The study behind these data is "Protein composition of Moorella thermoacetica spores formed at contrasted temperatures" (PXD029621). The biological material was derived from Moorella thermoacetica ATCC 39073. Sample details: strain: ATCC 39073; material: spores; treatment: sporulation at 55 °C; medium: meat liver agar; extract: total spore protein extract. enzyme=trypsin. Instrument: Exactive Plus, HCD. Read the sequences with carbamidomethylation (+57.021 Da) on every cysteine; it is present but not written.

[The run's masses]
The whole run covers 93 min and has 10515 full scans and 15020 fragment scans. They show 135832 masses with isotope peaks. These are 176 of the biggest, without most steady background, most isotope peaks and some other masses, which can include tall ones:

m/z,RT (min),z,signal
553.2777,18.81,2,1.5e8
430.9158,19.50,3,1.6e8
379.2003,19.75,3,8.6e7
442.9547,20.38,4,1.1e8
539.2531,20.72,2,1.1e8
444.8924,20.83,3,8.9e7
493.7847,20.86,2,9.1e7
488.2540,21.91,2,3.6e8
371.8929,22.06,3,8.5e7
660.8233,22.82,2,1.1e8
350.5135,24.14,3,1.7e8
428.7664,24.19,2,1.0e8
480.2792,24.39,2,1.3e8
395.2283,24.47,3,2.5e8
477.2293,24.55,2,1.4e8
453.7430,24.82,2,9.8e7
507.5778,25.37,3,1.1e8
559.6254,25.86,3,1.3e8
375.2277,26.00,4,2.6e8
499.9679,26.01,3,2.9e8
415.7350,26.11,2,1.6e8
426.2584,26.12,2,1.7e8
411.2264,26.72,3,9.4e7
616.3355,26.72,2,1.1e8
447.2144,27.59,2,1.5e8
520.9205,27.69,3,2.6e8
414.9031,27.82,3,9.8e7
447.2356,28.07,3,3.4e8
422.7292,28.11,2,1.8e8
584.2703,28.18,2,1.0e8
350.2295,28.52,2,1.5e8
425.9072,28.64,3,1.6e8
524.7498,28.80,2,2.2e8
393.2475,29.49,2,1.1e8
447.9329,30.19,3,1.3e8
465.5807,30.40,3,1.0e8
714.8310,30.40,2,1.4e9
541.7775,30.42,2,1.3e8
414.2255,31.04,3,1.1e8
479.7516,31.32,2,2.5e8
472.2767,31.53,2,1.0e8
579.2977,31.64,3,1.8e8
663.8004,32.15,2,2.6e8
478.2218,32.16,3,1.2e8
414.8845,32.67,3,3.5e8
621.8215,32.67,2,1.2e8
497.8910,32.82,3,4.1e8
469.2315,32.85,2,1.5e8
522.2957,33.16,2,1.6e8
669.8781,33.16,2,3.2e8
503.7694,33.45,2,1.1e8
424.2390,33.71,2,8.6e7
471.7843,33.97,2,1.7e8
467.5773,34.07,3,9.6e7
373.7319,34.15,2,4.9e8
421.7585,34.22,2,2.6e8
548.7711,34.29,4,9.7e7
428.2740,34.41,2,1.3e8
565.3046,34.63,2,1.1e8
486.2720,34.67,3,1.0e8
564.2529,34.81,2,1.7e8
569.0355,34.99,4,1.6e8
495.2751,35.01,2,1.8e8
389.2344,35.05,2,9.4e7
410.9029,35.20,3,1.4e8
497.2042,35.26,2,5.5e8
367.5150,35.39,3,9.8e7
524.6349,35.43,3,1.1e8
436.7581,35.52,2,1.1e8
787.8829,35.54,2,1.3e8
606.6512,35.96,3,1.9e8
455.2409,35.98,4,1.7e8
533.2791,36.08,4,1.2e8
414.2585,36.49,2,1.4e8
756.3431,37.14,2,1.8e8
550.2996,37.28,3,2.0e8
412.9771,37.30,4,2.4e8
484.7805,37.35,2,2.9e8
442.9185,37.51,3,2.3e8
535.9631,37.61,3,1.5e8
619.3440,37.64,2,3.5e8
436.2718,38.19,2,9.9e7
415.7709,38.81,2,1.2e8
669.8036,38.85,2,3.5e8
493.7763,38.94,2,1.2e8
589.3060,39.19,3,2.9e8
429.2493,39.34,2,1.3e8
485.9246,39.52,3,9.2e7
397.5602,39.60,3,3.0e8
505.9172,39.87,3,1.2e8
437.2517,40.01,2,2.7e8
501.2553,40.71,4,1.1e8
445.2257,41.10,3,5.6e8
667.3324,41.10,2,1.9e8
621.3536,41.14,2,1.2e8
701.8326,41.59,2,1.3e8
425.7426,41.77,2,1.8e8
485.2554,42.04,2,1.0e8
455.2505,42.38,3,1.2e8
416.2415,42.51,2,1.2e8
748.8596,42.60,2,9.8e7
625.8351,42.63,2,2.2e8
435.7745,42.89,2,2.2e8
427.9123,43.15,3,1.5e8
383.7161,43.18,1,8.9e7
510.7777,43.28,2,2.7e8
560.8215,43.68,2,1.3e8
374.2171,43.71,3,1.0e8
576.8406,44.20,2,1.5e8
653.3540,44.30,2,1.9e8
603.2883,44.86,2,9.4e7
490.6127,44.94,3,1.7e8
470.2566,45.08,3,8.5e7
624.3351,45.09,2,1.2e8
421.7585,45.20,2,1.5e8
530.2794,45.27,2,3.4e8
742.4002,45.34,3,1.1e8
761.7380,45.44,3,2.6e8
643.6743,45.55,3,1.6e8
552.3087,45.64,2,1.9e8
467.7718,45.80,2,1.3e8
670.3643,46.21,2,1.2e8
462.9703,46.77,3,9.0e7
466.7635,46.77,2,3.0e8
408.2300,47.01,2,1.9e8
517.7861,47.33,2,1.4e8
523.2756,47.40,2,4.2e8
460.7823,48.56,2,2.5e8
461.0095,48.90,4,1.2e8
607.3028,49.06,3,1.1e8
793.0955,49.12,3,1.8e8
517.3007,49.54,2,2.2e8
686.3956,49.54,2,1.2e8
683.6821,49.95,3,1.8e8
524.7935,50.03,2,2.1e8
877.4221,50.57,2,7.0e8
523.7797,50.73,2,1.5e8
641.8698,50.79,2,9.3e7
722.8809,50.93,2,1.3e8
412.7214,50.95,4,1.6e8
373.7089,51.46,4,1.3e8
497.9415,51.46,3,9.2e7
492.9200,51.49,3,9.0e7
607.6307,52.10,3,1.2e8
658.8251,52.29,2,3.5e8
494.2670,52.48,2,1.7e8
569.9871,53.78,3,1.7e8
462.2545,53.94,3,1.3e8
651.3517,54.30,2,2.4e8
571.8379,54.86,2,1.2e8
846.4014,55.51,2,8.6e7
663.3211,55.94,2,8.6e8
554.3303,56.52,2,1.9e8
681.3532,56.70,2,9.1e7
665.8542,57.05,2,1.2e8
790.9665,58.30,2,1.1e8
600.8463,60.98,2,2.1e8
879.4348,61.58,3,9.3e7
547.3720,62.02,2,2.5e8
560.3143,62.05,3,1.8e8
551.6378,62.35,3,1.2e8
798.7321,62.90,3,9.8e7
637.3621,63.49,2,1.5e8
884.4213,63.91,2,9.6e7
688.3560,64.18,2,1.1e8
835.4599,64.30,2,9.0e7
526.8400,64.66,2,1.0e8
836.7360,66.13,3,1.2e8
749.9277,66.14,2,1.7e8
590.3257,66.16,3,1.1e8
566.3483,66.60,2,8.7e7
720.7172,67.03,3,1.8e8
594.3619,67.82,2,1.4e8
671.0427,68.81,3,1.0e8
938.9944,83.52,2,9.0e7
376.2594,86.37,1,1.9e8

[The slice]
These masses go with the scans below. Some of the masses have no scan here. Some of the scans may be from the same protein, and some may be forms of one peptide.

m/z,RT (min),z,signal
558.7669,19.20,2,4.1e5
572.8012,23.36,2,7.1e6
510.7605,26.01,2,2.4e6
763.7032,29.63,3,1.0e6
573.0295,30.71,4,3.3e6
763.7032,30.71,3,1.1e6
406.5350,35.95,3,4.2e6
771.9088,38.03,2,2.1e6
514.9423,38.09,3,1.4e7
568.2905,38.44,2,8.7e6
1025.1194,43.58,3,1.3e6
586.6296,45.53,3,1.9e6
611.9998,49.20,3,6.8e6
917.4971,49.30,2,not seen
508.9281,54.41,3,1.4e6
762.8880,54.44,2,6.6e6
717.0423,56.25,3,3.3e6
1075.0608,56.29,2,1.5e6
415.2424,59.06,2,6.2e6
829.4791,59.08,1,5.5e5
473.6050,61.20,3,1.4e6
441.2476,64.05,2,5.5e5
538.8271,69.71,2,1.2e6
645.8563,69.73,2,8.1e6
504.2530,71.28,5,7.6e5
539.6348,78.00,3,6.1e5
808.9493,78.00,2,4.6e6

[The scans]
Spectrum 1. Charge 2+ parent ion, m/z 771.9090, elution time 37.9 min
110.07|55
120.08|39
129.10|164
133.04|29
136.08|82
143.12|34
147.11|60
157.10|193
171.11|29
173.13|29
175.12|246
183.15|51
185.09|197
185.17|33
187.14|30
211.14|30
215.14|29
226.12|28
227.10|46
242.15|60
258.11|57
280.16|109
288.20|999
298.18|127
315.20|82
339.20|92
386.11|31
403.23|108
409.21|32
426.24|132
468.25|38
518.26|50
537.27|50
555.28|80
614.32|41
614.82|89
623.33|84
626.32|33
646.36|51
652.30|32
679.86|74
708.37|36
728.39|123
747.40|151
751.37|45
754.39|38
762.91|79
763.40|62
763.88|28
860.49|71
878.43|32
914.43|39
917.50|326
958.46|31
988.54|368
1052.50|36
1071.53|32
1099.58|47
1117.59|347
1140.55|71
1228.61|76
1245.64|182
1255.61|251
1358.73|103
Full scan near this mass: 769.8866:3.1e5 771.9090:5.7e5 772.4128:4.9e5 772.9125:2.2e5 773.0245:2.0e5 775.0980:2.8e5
Best candidate: SPLQEAGLTKDDIR
Estimated confidence: 99%
Runners-up: none found
Protein: NH(3)-dependent NAD(+) synthetase (Moth_2511, Q2RFJ6)
Assignments:
175.12 y1
288.20 y2
403.23 y3
518.26 y4
646.36 y5
747.40 y6
860.49 y7
917.50 y8
988.54 y9
1117.59 y10
1245.64 y11
623.33 y11^2
1358.73 y12
679.86 y12^2
728.39 y13^2
185.09 b2
298.18 b3
426.24 b4
555.28 b5
626.32 b6
1255.61 b12
1099.58 y10-H2O
1228.61 y11-NH3
614.32 y11-H2O^2
614.82 y11-NH3^2
280.16 b3-H2O
409.21 b4-NH3
537.27 b5-H2O
157.10 a2
762.91 p-H2O^2
763.40 p-NH3^2
143.12 int. GL-CO
171.11 int. GL
183.15 int. PL-CO
187.14 int. LT-CO
211.14 int. PL
215.14 int. LT
242.15 int. LQ
258.11 int. QE
339.20 int. PLQ
468.25 int. PLQE

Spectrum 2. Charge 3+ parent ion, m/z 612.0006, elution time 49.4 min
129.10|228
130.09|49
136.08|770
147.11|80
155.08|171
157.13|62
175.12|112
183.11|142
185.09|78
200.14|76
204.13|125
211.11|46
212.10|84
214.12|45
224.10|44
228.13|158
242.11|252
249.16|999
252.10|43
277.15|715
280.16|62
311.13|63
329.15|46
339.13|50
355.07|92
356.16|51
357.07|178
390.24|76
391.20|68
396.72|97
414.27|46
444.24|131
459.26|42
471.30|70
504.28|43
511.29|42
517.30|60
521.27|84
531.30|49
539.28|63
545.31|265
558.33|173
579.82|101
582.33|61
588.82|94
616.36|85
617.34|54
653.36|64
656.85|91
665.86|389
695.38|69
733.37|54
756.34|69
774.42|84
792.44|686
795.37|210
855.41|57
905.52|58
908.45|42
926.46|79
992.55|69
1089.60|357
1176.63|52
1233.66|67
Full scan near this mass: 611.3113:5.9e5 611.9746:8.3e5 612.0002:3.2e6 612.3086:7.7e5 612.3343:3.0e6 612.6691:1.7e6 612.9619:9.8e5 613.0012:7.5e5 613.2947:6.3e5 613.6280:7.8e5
Best candidate: LYLNPGSPSLPHSGPLGK
Estimated confidence: 99%
Runners-up: none found
Protein: Phosphoesterase (Moth_0919, Q2RK03)
Assignments:
147.11 y1
204.13 y2
414.27 y4
558.33 y6
695.38 y7
792.44 y8
396.72 y8^2
905.52 y9
992.55 y10
1089.60 y11
545.31 y11^2
1176.63 y12
588.82 y12^2
1233.66 y13
617.34 y13^2
665.86 y14^2
277.15 b2
390.24 b3
504.28 b4
129.10 y1-H2O
130.09 y1-NH3
579.82 y12-H2O^2
656.85 y14-H2O^2
249.16 a2
155.08 int. PG
185.09 int. SP
200.14 int. LN-CO
212.10 int. NP
224.10 int. PGS-H2O
228.13 int. LN
242.11 int. PGS
329.15 int. GSPS
356.16 int. NPGS
391.20 int. YLN
539.28 int. PGSPSL
136.08 immonium Y

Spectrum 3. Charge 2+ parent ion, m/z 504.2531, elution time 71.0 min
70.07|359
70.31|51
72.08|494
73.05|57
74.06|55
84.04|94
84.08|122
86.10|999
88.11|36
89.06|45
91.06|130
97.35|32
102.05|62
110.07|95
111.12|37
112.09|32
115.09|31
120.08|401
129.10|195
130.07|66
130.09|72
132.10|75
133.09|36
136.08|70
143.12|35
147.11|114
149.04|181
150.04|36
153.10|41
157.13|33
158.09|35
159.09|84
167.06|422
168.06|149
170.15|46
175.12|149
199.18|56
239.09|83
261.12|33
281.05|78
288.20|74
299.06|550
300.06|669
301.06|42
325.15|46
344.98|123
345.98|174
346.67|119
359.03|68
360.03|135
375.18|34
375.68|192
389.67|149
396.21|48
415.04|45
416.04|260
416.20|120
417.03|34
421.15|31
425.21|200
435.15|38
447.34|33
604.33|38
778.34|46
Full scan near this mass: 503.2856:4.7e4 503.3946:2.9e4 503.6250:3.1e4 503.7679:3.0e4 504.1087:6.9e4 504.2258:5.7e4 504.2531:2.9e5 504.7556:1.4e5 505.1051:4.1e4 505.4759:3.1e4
Best candidate: none found

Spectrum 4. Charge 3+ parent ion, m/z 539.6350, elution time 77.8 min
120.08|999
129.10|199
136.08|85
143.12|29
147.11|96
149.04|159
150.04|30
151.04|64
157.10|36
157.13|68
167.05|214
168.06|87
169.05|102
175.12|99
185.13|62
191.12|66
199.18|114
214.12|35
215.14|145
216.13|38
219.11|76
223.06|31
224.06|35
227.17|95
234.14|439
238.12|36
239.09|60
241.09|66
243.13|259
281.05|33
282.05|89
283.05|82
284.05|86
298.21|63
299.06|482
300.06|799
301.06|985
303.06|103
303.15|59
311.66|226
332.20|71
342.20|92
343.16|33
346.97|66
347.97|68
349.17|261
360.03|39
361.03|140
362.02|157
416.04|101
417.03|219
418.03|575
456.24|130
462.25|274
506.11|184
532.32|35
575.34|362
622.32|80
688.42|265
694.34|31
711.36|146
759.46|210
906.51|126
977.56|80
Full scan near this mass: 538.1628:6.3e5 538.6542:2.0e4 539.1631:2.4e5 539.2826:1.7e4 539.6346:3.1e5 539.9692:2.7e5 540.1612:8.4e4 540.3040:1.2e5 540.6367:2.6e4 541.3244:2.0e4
Best candidate: IEVNPSAFALLIDSK
Estimated confidence: 99%
Runners-up: none found
Protein: NH(3)-dependent NAD(+) synthetase (Moth_2511, Q2RFJ6)
Assignments:
147.11 y1
234.14 y2
349.17 y3
462.25 y4
575.34 y5
688.42 y6
759.46 y7
977.56 y9
243.13 b2
342.20 b3
456.24 b4
711.36 b7
129.10 y1-H2O
216.13 y2-H2O
622.32 b6-H2O
694.34 b7-NH3
215.14 a2
298.21 int. ALL
332.20 int. FAL
343.16 int. EVN
120.08 immonium F

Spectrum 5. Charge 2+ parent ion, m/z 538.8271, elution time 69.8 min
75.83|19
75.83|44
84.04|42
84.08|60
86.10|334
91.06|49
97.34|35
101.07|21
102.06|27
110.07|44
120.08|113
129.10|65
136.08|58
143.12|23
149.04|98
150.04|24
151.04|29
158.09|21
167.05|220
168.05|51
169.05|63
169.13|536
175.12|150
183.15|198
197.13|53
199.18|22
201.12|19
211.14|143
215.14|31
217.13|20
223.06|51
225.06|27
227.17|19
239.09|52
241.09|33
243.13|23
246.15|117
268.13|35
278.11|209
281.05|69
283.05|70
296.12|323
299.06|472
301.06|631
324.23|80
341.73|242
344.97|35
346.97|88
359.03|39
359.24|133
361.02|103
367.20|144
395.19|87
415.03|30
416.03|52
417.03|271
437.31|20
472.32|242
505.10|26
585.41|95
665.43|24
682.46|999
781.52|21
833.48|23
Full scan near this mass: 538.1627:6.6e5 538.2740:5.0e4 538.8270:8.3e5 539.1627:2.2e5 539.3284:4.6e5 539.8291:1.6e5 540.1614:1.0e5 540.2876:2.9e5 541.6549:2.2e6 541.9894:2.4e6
Best candidate: (-17.03)-QSPVPLLIAR
Estimated confidence: 99%
Runners-up: none found
Protein: Phosphoesterase (Moth_0919, Q2RK03)
Assignments:
175.12 y1
246.15 y2
359.24 y3
472.32 y4
585.41 y5
682.46 y6
341.73 y6^2
781.52 y7
296.12 b3
395.19 b4
158.09 y1-NH3
665.43 y6-NH3
278.11 b3-H2O
84.04 a1
268.13 a3
367.20 a4
169.13 int. PV-CO
183.15 int. PL-CO
197.13 int. PV
199.18 int. LL-CO
211.14 int. PL
227.17 int. LL
324.23 int. PLL
437.31 int. PLLI
86.10 immonium L/I
101.07 immonium Q

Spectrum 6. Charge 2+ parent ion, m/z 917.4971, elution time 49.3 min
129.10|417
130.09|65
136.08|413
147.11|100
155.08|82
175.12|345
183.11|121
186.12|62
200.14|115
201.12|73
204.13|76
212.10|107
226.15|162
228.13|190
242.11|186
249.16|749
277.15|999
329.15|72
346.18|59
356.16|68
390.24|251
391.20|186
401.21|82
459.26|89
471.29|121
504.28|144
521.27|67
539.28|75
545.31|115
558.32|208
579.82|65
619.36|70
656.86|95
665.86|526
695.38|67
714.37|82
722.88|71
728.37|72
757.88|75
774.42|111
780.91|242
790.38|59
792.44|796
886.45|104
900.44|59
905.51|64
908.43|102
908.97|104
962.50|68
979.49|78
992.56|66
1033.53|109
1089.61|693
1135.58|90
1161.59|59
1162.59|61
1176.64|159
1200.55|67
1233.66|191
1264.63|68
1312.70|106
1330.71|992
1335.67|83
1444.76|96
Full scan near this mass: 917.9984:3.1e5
The same neutral mass as scan 2, in a different charge state and at about the same time. Shared peaks include scan 2's y8, y9, y10, y11, y11^2, y12, y13 and y14^2.
Best candidate: LYLNPGSPSLPHSGPLGK
Estimated confidence: 99%
Runners-up: none found
Protein: Phosphoesterase (Moth_0919, Q2RK03)
Assignments:
147.11 y1
204.13 y2
471.29 y5
558.32 y6
695.38 y7
792.44 y8
905.51 y9
992.56 y10
1089.61 y11
545.31 y11^2
1176.64 y12
1233.66 y13
1330.71 y14
665.86 y14^2
1444.76 y15
722.88 y15^2
277.15 b2
390.24 b3
504.28 b4
129.10 y1-H2O
130.09 y1-NH3
186.12 y2-H2O
774.42 y8-H2O
579.82 y12-H2O^2
1312.70 y14-H2O
656.86 y14-H2O^2
714.37 y15-NH3^2
728.37 b7-NH3
249.16 a2
155.08 int. PG
183.11 int. SL-H2O
200.14 int. LN-CO
201.12 int. SL
212.10 int. NP
228.13 int. LN
242.11 int. PGS
356.16 int. NPGS
391.20 int. YLN
539.28 int. PGSPSL
136.08 immonium Y

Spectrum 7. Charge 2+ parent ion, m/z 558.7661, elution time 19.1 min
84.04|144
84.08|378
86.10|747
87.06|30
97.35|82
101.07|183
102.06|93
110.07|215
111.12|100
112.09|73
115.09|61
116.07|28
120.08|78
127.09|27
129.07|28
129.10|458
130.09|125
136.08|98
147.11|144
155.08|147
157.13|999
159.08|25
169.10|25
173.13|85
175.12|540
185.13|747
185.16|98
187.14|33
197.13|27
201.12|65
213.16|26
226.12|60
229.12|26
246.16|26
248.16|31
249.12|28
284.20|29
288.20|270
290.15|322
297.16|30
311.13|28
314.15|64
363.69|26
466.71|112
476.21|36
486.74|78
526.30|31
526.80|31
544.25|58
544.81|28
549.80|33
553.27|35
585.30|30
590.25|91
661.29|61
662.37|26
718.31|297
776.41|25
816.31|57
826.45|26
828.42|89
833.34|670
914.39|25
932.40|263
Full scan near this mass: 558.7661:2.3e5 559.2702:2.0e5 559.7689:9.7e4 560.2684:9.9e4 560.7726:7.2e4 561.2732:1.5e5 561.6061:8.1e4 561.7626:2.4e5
Best candidate: AIVDGANADDR
Estimated confidence: 99%
Runners-up: none found
Protein: NH(3)-dependent NAD(+) synthetase (Moth_2511, Q2RFJ6)
Assignments:
175.12 y1
290.15 y2
476.21 y4
590.25 y5
661.29 y6
718.31 y7
833.34 y8
932.40 y9
466.71 y9^2
185.13 b2
284.20 b3
816.31 y8-NH3
914.39 y9-H2O
157.13 a2
101.07 int. GA-CO
129.07 int. GA
185.16 int. IV-CO
213.16 int. IV
314.15 int. GANA
86.10 immonium L/I
87.06 immonium N
112.09 immonium R-NH3

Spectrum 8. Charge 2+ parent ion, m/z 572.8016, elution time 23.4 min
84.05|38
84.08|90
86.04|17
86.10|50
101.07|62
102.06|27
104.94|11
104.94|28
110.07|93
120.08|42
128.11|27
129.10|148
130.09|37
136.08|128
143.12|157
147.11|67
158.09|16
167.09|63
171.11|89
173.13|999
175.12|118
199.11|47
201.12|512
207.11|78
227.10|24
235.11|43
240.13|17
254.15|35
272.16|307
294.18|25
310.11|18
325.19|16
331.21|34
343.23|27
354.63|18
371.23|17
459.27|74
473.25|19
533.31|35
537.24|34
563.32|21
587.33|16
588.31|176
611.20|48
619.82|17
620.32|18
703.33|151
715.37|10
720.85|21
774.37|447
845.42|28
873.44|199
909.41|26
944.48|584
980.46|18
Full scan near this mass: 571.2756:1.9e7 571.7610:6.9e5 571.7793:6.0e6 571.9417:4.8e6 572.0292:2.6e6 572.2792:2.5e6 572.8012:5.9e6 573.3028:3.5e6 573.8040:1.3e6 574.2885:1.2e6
Best candidate: TVAVADEQGVR
Estimated confidence: 99%
Runners-up: none found
Protein: Phosphoesterase (Moth_0919, Q2RK03)
Assignments:
175.12 y1
331.21 y3
459.27 y4
588.31 y5
703.33 y6
774.37 y7
873.44 y8
944.48 y9
201.12 b2
272.16 b3
371.23 b4
158.09 y1-NH3
254.15 b3-H2O
173.13 a2
343.23 a4
143.12 int. VA-CO
171.11 int. VA
84.05 immonium E-H2O
101.07 immonium Q
102.06 immonium E

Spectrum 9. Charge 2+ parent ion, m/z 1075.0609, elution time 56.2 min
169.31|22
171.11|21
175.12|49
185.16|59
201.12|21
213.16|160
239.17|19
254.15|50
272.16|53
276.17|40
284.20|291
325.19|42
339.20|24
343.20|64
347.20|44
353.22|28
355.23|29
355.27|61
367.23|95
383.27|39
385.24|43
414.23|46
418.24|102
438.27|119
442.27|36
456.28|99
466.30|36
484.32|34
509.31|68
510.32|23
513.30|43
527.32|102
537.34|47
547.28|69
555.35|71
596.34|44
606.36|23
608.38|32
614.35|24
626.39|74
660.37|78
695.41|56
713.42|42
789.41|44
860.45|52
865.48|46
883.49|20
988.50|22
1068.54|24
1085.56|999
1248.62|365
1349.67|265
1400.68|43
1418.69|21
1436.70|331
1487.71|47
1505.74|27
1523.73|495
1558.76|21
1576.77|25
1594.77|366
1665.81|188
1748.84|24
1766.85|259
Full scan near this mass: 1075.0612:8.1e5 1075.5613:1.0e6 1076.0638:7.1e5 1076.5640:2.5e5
Best candidate: VLAVTAASSTYPQAEIEAATR
Estimated confidence: 99%
Runners-up: none found
Protein: NH(3)-dependent NAD(+) synthetase (Moth_2511, Q2RFJ6)
Assignments:
175.12 y1
276.17 y2
347.20 y3
418.24 y4
547.28 y5
660.37 y6
789.41 y7
860.45 y8
988.50 y9
1085.56 y10
1248.62 y11
1349.67 y12
1436.70 y13
1523.73 y14
1594.77 y15
1665.81 y16
1766.85 y17
213.16 b2
284.20 b3
383.27 b4
484.32 b5
555.35 b6
626.39 b7
713.42 b8
1418.69 y13-H2O
1576.77 y15-H2O
1748.84 y17-H2O
466.30 b5-H2O
537.34 b6-H2O
608.38 b7-H2O
695.41 b8-H2O
883.49 b10-H2O
185.16 a2
355.27 a4
171.11 int. AV
201.12 int. VT
254.15 int. AVT-H2O
272.16 int. AVT
343.20 int. AVTA
385.24 int. LAVT

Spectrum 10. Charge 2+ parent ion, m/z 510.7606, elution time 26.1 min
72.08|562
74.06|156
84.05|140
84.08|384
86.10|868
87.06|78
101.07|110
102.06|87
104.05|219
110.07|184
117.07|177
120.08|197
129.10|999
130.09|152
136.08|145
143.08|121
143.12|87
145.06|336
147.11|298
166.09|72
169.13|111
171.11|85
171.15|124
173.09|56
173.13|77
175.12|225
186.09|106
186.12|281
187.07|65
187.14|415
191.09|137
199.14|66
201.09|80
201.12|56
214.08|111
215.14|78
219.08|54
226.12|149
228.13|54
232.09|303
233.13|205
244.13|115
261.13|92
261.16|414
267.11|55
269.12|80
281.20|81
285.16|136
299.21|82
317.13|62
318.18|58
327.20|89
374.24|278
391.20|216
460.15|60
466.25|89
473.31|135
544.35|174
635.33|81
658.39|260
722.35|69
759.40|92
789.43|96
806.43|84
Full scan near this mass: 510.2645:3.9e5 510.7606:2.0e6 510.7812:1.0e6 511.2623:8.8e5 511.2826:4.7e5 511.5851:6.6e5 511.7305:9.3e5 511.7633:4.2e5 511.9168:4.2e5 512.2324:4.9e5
Best candidate: SGSMNAVLNK
Estimated confidence: 99%
Runners-up: none found
Protein: NH(3)-dependent NAD(+) synthetase (Moth_2511, Q2RFJ6)
Assignments:
147.11 y1
261.16 y2
374.24 y3
473.31 y4
544.35 y5
658.39 y6
789.43 y7
145.06 b2
232.09 b3
129.10 y1-H2O
130.09 y1-NH3
244.13 y2-NH3
214.08 b3-H2O
460.15 b5-NH3
117.07 a2
143.12 int. AV-CO
171.11 int. AV
186.09 int. NA
191.09 int. SM-CO
219.08 int. SM
228.13 int. LN
285.16 int. NAV
317.13 int. MNA
327.20 int. VLN
72.08 immonium V
84.08 immonium K-NH3
86.10 immonium L/I
87.06 immonium N
104.05 immonium M

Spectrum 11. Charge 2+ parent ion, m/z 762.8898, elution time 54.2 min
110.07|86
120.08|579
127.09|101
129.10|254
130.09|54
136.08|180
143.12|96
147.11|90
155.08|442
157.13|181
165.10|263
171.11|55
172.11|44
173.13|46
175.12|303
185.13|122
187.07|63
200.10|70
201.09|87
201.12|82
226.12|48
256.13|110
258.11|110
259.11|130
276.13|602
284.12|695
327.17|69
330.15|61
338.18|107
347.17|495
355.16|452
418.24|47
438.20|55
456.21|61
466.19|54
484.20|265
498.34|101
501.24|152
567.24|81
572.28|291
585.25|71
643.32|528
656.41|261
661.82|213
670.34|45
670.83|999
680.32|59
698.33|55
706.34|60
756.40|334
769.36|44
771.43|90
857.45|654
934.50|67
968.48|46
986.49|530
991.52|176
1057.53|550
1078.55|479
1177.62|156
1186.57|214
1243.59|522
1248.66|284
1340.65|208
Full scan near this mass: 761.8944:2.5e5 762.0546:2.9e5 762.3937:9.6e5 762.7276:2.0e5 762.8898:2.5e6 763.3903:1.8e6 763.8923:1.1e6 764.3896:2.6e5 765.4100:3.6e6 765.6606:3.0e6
Best candidate: LAPGEAETLAAYYR
Estimated confidence: 99%
Runners-up: none found
Protein: Phosphoesterase (Moth_0919, Q2RK03)
Assignments:
175.12 y1
338.18 y2
501.24 y3
572.28 y4
643.32 y5
756.40 y6
857.45 y7
986.49 y8
1057.53 y9
1186.57 y10
1243.59 y11
1340.65 y12
670.83 y12^2
706.34 y13^2
185.13 b2
769.36 b8
968.48 y8-H2O
661.82 y12-H2O^2
157.13 a2
127.09 int. PG-CO
155.08 int. PG
187.07 int. GE
201.09 int. EA
226.12 int. APG
258.11 int. GEA
284.12 int. PGE
355.16 int. APGE
484.20 int. PGEAE
585.25 int. PGEAET
136.08 immonium Y

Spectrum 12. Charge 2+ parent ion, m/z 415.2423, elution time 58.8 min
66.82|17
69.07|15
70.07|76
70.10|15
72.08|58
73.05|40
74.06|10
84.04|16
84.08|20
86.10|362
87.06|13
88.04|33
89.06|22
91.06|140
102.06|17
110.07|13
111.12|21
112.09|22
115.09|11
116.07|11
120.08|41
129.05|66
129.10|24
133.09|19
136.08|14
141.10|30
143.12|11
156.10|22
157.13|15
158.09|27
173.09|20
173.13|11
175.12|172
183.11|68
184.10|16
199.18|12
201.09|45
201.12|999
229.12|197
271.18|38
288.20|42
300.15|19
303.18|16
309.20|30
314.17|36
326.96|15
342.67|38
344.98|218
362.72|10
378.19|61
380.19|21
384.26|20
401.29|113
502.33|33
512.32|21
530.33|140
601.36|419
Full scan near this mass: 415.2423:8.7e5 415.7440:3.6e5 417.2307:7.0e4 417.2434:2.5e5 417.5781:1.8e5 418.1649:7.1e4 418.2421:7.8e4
Best candidate: DLAELLR
Estimated confidence: 99%
Runners-up: none found
Protein: Phosphoesterase (Moth_0919, Q2RK03)
Assignments:
175.12 y1
288.20 y2
401.29 y3
530.33 y4
601.36 y5
229.12 b2
300.15 b3
158.09 y1-NH3
271.18 y2-NH3
384.26 y3-NH3
512.32 y4-H2O
88.04 a1
201.12 a2
173.09 int. AE-CO
201.09 int. AE
314.17 int. LAE
84.04 immonium E-H2O
86.10 immonium L/I
102.06 immonium E
112.09 immonium R-NH3

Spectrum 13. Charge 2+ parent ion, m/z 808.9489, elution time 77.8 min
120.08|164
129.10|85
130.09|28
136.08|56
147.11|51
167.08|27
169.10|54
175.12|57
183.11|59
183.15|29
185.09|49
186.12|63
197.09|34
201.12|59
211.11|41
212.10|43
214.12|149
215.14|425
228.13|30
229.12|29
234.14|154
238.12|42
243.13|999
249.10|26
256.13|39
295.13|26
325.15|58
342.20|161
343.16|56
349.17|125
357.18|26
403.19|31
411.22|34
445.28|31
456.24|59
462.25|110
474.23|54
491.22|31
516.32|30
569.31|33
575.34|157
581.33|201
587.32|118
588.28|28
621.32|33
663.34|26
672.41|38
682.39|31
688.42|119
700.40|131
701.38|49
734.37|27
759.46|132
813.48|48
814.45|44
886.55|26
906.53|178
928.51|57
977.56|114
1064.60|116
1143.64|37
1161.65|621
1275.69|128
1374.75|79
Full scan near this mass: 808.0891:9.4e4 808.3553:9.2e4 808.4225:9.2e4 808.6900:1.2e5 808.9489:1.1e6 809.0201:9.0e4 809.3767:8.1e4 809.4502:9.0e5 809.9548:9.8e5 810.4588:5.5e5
Same neutral mass as scan 4, at another charge and at about the same time. Shared peaks include scan 4's y1, y2, y3, y4, y5, y6, y7 and y9.
Best candidate: IEVNPSAFALLIDSK
Estimated confidence: 99%
Runners-up: none found
Protein: NH(3)-dependent NAD(+) synthetase (Moth_2511, Q2RFJ6)
Assignments:
147.11 y1
234.14 y2
349.17 y3
462.25 y4
575.34 y5
688.42 y6
759.46 y7
906.53 y8
977.56 y9
1064.60 y10
1161.65 y11
581.33 y11^2
1275.69 y12
1374.75 y13
243.13 b2
342.20 b3
456.24 b4
129.10 y1-H2O
130.09 y1-NH3
1143.64 y11-H2O
215.14 a2
167.08 int. PS-H2O
185.09 int. PS
186.12 int. VN-CO
201.12 int. EV-CO
211.11 int. EV-H2O
212.10 int. NP
214.12 int. VN
229.12 int. EV
238.12 int. PSA-H2O
256.13 int. PSA
325.15 int. EVN-H2O
343.16 int. EVN
445.28 int. FALL
474.23 int. PSAFA
587.32 int. PSAFAL
120.08 immonium F

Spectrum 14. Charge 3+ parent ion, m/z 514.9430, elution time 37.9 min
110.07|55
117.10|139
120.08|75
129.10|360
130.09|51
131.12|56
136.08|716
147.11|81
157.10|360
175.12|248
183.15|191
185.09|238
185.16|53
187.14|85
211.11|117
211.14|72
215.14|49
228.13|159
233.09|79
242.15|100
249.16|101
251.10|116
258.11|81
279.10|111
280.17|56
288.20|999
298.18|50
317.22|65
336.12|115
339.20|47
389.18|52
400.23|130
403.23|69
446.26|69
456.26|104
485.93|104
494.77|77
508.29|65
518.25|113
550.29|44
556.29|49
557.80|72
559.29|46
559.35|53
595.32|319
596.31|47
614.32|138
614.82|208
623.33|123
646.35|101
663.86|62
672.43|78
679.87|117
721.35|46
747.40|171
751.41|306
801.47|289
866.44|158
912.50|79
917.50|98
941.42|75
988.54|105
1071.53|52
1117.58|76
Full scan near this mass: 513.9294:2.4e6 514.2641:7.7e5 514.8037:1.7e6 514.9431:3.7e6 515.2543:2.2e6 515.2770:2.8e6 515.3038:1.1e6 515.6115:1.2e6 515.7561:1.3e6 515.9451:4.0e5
Same neutral mass as scan 1, in a different charge state and at about the same time. Shared peaks include that scan's y4, y5, y6, y8, y9, y10, y11^2 and y12^2.
Best candidate: SPLQEAGLTKDDIR
Estimated confidence: 99%
Runners-up: none found
Protein: NH(3)-dependent NAD(+) synthetase (Moth_2511, Q2RFJ6)
Assignments:
175.12 y1
288.20 y2
403.23 y3
518.25 y4
646.35 y5
747.40 y6
917.50 y8
988.54 y9
494.77 y9^2
1117.58 y10
623.33 y11^2
679.87 y12^2
485.93 y13^3
185.09 b2
298.18 b3
550.29 y10-H2O^2
614.32 y11-H2O^2
614.82 y11-NH3^2
280.17 b3-H2O
157.10 a2
242.15 int. AGL
258.11 int. EAG
339.20 int. PLQ

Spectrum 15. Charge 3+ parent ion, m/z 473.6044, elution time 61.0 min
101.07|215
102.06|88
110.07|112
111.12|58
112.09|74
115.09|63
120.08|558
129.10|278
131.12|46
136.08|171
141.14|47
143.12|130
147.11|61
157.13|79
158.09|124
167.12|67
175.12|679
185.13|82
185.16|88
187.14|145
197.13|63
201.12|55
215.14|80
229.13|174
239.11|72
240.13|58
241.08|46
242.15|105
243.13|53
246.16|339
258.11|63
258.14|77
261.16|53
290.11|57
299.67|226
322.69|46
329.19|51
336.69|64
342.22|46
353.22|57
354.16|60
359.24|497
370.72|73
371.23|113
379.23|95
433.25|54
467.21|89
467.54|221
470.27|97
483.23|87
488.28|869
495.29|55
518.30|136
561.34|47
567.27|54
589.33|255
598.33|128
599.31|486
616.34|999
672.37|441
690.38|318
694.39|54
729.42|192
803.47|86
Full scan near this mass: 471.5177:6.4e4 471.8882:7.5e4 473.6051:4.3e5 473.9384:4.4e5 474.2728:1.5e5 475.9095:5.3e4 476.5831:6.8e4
Best candidate: KELFATLQELAR
Estimated confidence: 99%
Runners-up: none found
Protein: NH(3)-dependent NAD(+) synthetase (Moth_2511, Q2RFJ6)
Assignments:
175.12 y1
246.16 y2
359.24 y3
488.28 y4
616.34 y5
729.42 y6
258.14 b2
371.23 b3
518.30 b4
589.33 b5
690.38 b6
803.47 b7
158.09 y1-NH3
229.13 y2-NH3
342.22 y3-NH3
470.27 y4-H2O
598.33 y5-H2O
599.31 y5-NH3
299.67 y5-H2O^2
240.13 b2-H2O
353.22 b3-H2O
672.37 b6-H2O
336.69 b6-H2O^2
561.34 a5
157.13 int. LA-CO
185.13 int. LA
187.14 int. TL-CO
197.13 int. TL-H2O
215.14 int. TL
242.15 int. LQ
243.13 int. EL
258.11 int. QE
261.16 int. LF
433.25 int. LFAT
101.07 immonium Q
102.06 immonium E
112.09 immonium R-NH3
120.08 immonium F

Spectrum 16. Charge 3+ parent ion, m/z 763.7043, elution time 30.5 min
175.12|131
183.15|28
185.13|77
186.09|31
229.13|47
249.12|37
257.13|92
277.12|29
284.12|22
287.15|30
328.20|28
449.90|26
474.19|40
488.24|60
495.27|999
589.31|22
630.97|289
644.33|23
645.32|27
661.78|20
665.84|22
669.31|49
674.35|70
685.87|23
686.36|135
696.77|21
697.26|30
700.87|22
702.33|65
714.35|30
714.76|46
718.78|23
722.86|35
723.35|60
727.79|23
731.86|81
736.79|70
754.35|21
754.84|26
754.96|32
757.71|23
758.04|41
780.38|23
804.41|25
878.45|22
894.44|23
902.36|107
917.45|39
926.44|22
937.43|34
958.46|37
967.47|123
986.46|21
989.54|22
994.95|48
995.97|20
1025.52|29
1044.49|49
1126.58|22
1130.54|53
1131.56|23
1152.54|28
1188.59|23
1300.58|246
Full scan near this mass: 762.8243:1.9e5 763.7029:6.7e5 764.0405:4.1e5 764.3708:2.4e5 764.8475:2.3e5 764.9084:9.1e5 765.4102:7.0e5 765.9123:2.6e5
Best candidate: AIVDGANADDRSDFRPGSQAAR
Estimated confidence: 90%
Runners-up: none found
Protein: NH(3)-dependent NAD(+) synthetase (Moth_2511, Q2RFJ6)
Assignments:
175.12 y1
589.31 y6
686.36 y7
495.27 y9^2
674.35 y12^2
731.86 y13^2
669.31 y19^3
185.13 b2
1300.58 b13
229.13 y2-NH3
665.84 y12-NH3^2
722.86 y13-H2O^2
723.35 y13-NH3^2
937.43 y18-NH3^2
994.95 y19-NH3^2
1044.49 y20-NH3^2
758.04 p-NH3^3
186.09 int. AN
257.13 int. ANA
474.19 int. DDRS

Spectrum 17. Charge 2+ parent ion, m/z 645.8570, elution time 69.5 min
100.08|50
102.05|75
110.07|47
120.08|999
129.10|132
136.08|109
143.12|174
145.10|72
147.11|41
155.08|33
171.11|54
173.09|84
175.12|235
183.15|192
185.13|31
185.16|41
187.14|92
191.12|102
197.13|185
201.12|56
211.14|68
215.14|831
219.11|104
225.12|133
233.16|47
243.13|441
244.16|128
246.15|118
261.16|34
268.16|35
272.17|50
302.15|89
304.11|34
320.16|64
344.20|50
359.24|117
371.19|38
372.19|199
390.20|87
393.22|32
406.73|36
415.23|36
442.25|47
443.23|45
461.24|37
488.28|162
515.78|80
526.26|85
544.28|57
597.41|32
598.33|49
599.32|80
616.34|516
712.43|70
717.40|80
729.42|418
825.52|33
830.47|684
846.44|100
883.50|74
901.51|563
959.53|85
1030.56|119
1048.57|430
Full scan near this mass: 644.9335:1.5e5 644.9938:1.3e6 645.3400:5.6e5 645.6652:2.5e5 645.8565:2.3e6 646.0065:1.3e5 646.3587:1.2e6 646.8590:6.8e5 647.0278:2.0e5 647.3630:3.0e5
Against scan 15, the neutral mass is about 128.09 Da lighter. Shared peaks include that scan's y1, y2, y3, y4, y5 and y6. Moved by the same mass: scan 15's b3 to 243.13 (b2 here), b4 to 390.20 (b3 here), b5 to 461.24 (b4 here).
Best candidate: ELFATLQELAR
Estimated confidence: 99%
Runners-up: none found
Protein: NH(3)-dependent NAD(+) synthetase (Moth_2511, Q2RFJ6)
Assignments:
175.12 y1
246.15 y2
359.24 y3
488.28 y4
616.34 y5
729.42 y6
830.47 y7
901.51 y8
1048.57 y9
243.13 b2
390.20 b3
461.24 b4
598.33 y5-H2O
599.32 y5-NH3
406.73 y7-H2O^2
883.50 y8-H2O
442.25 y8-H2O^2
1030.56 y9-H2O
515.78 y9-H2O^2
225.12 b2-H2O
372.19 b3-H2O
443.23 b4-H2O
544.28 b5-H2O
102.05 a1
215.14 a2
145.10 int. AT-CO
155.08 int. AT-H2O
173.09 int. AT
185.13 int. LA
191.12 int. FA-CO
219.11 int. FA
233.16 int. LF-CO
261.16 int. LF
302.15 int. FAT-H2O
320.16 int. FAT
371.19 int. LQE
120.08 immonium F

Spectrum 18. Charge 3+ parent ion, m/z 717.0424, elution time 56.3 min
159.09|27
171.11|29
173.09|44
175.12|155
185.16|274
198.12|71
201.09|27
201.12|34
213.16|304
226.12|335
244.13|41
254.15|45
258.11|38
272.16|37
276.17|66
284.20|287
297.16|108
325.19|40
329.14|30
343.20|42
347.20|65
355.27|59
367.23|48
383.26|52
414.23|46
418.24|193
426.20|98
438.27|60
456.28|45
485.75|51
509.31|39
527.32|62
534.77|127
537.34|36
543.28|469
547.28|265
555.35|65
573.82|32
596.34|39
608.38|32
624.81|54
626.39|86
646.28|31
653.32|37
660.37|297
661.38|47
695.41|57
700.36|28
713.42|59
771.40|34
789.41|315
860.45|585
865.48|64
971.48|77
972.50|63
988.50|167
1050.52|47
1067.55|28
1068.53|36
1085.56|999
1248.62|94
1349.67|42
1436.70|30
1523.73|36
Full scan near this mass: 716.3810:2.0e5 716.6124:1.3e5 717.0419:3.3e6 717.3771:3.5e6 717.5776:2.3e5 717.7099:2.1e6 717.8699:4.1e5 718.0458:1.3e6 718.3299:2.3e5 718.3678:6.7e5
Same neutral mass as scan 9, in a different charge state and at about the same time. Recurring here: scan 9's y7, y8, y9, y10, y11, y12, y13 and y14.
Best candidate: VLAVTAASSTYPQAEIEAATR
Estimated confidence: 99%
Runners-up: none found
Protein: NH(3)-dependent NAD(+) synthetase (Moth_2511, Q2RFJ6)
Assignments:
175.12 y1
276.17 y2
347.20 y3
418.24 y4
547.28 y5
660.37 y6
789.41 y7
860.45 y8
988.50 y9
1085.56 y10
543.28 y10^2
1248.62 y11
624.81 y11^2
1349.67 y12
1436.70 y13
1523.73 y14
213.16 b2
284.20 b3
383.26 b4
555.35 b6
626.39 b7
713.42 b8
771.40 y7-H2O
971.48 y9-NH3
485.75 y9-H2O^2
1067.55 y10-H2O
1068.53 y10-NH3
534.77 y10-NH3^2
537.34 b6-H2O
608.38 b7-H2O
695.41 b8-H2O
185.16 a2
355.27 a4
171.11 int. AV
173.09 int. TA
198.12 int. PQ-CO
201.09 int. AE
201.12 int. VT
226.12 int. PQ
244.13 int. TAA
254.15 int. AVT-H2O
272.16 int. AVT
297.16 int. PQA
329.14 int. QAE
343.20 int. AVTA
426.20 int. PQAE

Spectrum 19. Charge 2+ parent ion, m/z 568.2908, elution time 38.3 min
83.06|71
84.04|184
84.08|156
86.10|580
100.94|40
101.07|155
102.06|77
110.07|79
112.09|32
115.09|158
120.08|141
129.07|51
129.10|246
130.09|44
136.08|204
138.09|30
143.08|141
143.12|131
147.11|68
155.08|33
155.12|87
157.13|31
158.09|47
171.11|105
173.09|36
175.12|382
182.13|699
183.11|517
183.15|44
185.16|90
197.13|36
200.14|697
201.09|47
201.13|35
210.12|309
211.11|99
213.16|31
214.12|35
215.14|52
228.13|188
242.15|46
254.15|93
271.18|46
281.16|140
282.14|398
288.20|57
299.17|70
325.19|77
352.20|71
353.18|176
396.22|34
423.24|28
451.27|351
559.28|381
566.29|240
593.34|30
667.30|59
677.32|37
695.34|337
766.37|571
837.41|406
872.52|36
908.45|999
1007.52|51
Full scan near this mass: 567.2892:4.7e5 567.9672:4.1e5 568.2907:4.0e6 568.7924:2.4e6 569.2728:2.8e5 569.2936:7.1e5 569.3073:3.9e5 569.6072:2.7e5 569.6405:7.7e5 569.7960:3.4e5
Best candidate: QVAAAEDYLR
Estimated confidence: 99%
Runners-up: none found
Protein: NH(3)-dependent NAD(+) synthetase (Moth_2511, Q2RFJ6)
Assignments:
175.12 y1
288.20 y2
451.27 y3
566.29 y4
695.34 y5
766.37 y6
837.41 y7
908.45 y8
1007.52 y9
228.13 b2
299.17 b3
158.09 y1-NH3
677.32 y5-H2O
210.12 b2-H2O
211.11 b2-NH3
281.16 b3-H2O
282.14 b3-NH3
352.20 b4-H2O
353.18 b4-NH3
423.24 b5-H2O
667.30 b7-H2O
101.07 a1
200.14 a2
271.18 a3
559.28 p-H2O^2
115.09 int. AA-CO
143.08 int. AA
143.12 int. VA-CO
171.11 int. VA
173.09 int. AE-CO
201.09 int. AE
214.12 int. AAA
242.15 int. VAA
84.04 immonium E-H2O
86.10 immonium L/I
102.06 immonium E
112.09 immonium R-NH3
136.08 immonium Y

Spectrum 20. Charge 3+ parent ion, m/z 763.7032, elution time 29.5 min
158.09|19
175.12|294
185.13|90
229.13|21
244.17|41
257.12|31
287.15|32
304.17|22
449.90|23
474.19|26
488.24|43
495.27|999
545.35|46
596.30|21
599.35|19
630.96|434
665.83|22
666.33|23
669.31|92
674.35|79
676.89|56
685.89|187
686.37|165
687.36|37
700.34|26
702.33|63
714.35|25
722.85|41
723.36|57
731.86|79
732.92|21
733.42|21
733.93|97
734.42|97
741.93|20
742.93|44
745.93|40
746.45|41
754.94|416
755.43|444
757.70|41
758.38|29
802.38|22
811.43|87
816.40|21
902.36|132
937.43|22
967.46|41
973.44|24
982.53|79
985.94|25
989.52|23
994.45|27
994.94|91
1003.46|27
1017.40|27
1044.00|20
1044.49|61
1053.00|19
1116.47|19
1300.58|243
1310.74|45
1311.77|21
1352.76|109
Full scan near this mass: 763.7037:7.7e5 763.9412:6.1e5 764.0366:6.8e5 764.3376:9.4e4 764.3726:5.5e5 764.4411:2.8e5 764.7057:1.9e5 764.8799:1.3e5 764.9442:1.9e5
Same precursor as scan 16. Shared peaks include that scan's b2, b13, y1, y7, y9^2, y12^2, y13^2 and y19^3.
Best candidate: AIVDGANADDRSDFRPGSQAAR
Estimated confidence: 90%
Runners-up: none found
Protein: NH(3)-dependent NAD(+) synthetase (Moth_2511, Q2RFJ6)
Assignments:
175.12 y1
686.37 y7
989.52 y9
495.27 y9^2
596.30 y11^2
674.35 y12^2
731.86 y13^2
1003.46 y19^2
669.31 y19^3
1053.00 y20^2
702.33 y20^3
185.13 b2
1300.58 b13
802.38 b15^2
158.09 y1-NH3
229.13 y2-NH3
665.83 y12-NH3^2
722.85 y13-H2O^2
723.36 y13-NH3^2
937.43 y18-NH3^2
994.45 y19-H2O^2
994.94 y19-NH3^2
1044.49 y20-NH3^2
757.70 p-H2O^3
257.12 int. ANA
304.17 int. FR
474.19 int. DDRS
666.33 y12-NH3^2 M+1

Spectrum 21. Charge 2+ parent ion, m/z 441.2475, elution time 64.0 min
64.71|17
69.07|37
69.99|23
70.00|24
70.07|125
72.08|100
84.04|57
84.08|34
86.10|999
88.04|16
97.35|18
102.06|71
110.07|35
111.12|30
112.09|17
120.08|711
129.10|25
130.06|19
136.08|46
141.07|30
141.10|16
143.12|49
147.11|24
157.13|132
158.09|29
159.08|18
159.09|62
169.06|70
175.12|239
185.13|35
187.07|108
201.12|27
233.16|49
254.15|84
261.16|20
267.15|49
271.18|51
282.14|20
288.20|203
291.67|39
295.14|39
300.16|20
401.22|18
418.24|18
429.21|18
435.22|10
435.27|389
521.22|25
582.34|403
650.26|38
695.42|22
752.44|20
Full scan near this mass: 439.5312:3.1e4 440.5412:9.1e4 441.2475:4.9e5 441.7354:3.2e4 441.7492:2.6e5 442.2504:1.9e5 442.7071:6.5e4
Best candidate: EGIFFLR
Estimated confidence: 99%
Runners-up: none found
Protein: Purine nucleoside phosphorylase (Moth_0856, Q2RK66)
Assignments:
175.12 y1
288.20 y2
435.27 y3
582.34 y4
291.67 y4^2
695.42 y5
752.44 y6
187.07 b2
300.16 b3
158.09 y1-NH3
271.18 y2-NH3
418.24 y3-NH3
169.06 b2-H2O
282.14 b3-H2O
429.21 b4-H2O
102.06 a1
159.08 a2
233.16 int. IF-CO
261.16 int. IF
267.15 int. FF-CO
295.14 int. FF
84.04 immonium E-H2O
86.10 immonium L/I
112.09 immonium R-NH3
120.08 immonium F

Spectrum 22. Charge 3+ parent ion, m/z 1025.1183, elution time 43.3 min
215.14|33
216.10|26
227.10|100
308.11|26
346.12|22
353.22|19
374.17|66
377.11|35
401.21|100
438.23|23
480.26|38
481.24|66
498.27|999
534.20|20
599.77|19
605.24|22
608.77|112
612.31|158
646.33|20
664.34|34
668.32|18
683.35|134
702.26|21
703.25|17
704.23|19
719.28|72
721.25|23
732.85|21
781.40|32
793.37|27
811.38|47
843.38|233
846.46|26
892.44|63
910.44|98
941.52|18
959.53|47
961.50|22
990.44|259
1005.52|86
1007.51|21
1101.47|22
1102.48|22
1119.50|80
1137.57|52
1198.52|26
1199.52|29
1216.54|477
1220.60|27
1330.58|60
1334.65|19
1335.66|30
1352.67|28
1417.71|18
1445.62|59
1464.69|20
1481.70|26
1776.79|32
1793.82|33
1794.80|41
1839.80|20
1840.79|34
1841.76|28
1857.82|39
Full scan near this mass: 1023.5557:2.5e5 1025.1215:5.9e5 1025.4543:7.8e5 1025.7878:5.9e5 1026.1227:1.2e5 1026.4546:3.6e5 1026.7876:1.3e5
Best candidate: ELGVQHM(+15.99)VINTNEM(+15.99)DNPEFCANPPER
Estimated confidence: 99%
Runners-up: none found
Protein: NH(3)-dependent NAD(+) synthetase (Moth_2511, Q2RFJ6)
Assignments:
401.21 y3
498.27 y4
612.31 y5
683.35 y6
843.38 y7
990.44 y8
1216.54 y10
608.77 y10^2
1330.58 y11
1445.62 y12
664.34 b6
811.38 b7
910.44 b8
1137.57 b10
1352.67 b12
1481.70 b13
1857.82 b16
480.26 y4-H2O
481.24 y4-NH3
1101.47 y9-H2O
1198.52 y10-H2O
1199.52 y10-NH3
599.77 y10-H2O^2
646.33 b6-H2O
793.37 b7-H2O
892.44 b8-H2O
959.53 b9-CH4SO
1005.52 b9-H2O
1220.60 b11-H2O
1334.65 b12-H2O
668.32 b12-NH3^2
1417.71 b13-CH4SO
1464.69 b13-NH3
732.85 b13-NH3^2
1793.82 b16-CH4SO
1839.80 b16-H2O
1840.79 b16-NH3
215.14 a2
216.10 int. NT
227.10 int. PE
308.11 int. FC
346.12 int. CAN
374.17 int. PEF
377.11 int. M(+15.99)DN
534.20 int. PEFC
605.24 int. PEFCA
719.28 int. PEFCAN
1102.48 y9-H2O M+1
1335.66 b12-H2O M+1

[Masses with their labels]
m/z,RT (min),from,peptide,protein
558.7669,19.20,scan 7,AIVDGANADDR,NH(3)-dependent NAD(+) synthetase (Q2RFJ6)
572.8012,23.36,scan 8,TVAVADEQGVR,Phosphoesterase (Q2RK03)
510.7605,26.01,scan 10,SGSMNAVLNK,NH(3)-dependent NAD(+) synthetase (Q2RFJ6)
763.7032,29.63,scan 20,AIVDGANADDRSDFRPGSQAAR,NH(3)-dependent NAD(+) synthetase (Q2RFJ6)
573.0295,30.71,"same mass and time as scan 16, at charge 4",AIVDGANADDRSDFRPGSQAAR,NH(3)-dependent NAD(+) synthetase (Q2RFJ6)
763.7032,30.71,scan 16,AIVDGANADDRSDFRPGSQAAR,NH(3)-dependent NAD(+) synthetase (Q2RFJ6)
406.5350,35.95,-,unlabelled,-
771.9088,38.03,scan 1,SPLQEAGLTKDDIR,NH(3)-dependent NAD(+) synthetase (Q2RFJ6)
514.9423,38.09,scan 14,SPLQEAGLTKDDIR,NH(3)-dependent NAD(+) synthetase (Q2RFJ6)
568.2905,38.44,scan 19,QVAAAEDYLR,NH(3)-dependent NAD(+) synthetase (Q2RFJ6)
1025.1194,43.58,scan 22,ELGVQHM(+15.99)VINTNEM(+15.99)DNPEFCANPPER,NH(3)-dependent NAD(+) synthetase (Q2RFJ6)
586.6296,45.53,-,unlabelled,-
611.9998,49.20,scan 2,LYLNPGSPSLPHSGPLGK,Phosphoesterase (Q2RK03)
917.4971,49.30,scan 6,LYLNPGSPSLPHSGPLGK,Phosphoesterase (Q2RK03)
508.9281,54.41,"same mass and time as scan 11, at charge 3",LAPGEAETLAAYYR,Phosphoesterase (Q2RK03)
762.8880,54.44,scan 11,LAPGEAETLAAYYR,Phosphoesterase (Q2RK03)
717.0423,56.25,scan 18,VLAVTAASSTYPQAEIEAATR,NH(3)-dependent NAD(+) synthetase (Q2RFJ6)
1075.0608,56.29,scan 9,VLAVTAASSTYPQAEIEAATR,NH(3)-dependent NAD(+) synthetase (Q2RFJ6)
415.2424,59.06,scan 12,DLAELLR,Phosphoesterase (Q2RK03)
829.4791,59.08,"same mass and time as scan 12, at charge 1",DLAELLR,Phosphoesterase (Q2RK03)
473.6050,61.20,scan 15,KELFATLQELAR,NH(3)-dependent NAD(+) synthetase (Q2RFJ6)
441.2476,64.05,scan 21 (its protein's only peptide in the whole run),EGIFFLR,Purine nucleoside phosphorylase (Q2RK66) (rests on one peptide)
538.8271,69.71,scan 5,(-17.03)-QSPVPLLIAR,Phosphoesterase (Q2RK03)
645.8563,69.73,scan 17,ELFATLQELAR,NH(3)-dependent NAD(+) synthetase (Q2RFJ6)
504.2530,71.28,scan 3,unlabelled,-
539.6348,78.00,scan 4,IEVNPSAFALLIDSK,NH(3)-dependent NAD(+) synthetase (Q2RFJ6)
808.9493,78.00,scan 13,IEVNPSAFALLIDSK,NH(3)-dependent NAD(+) synthetase (Q2RFJ6)

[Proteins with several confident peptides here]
- Scans 1, 4, 7, 9, 10, 13, 14, 15, 16, 17, 18, 19, 20 and 22: 10 peptides of NH(3)-dependent NAD(+) synthetase (Moth_2511, Q2RFJ6). These scans cover residues 47-67, 71-96, 102-113, 119-140, 146-159, 195-204, 222-236 and 262-271 of its 271 residues.
- Scans 2, 5, 6, 8, 11 and 12: 5 peptides of Phosphoesterase (Moth_0919, Q2RK03). These scans cover residues 53-69, 106-119, 140-157 and 160-170 of its 188 residues.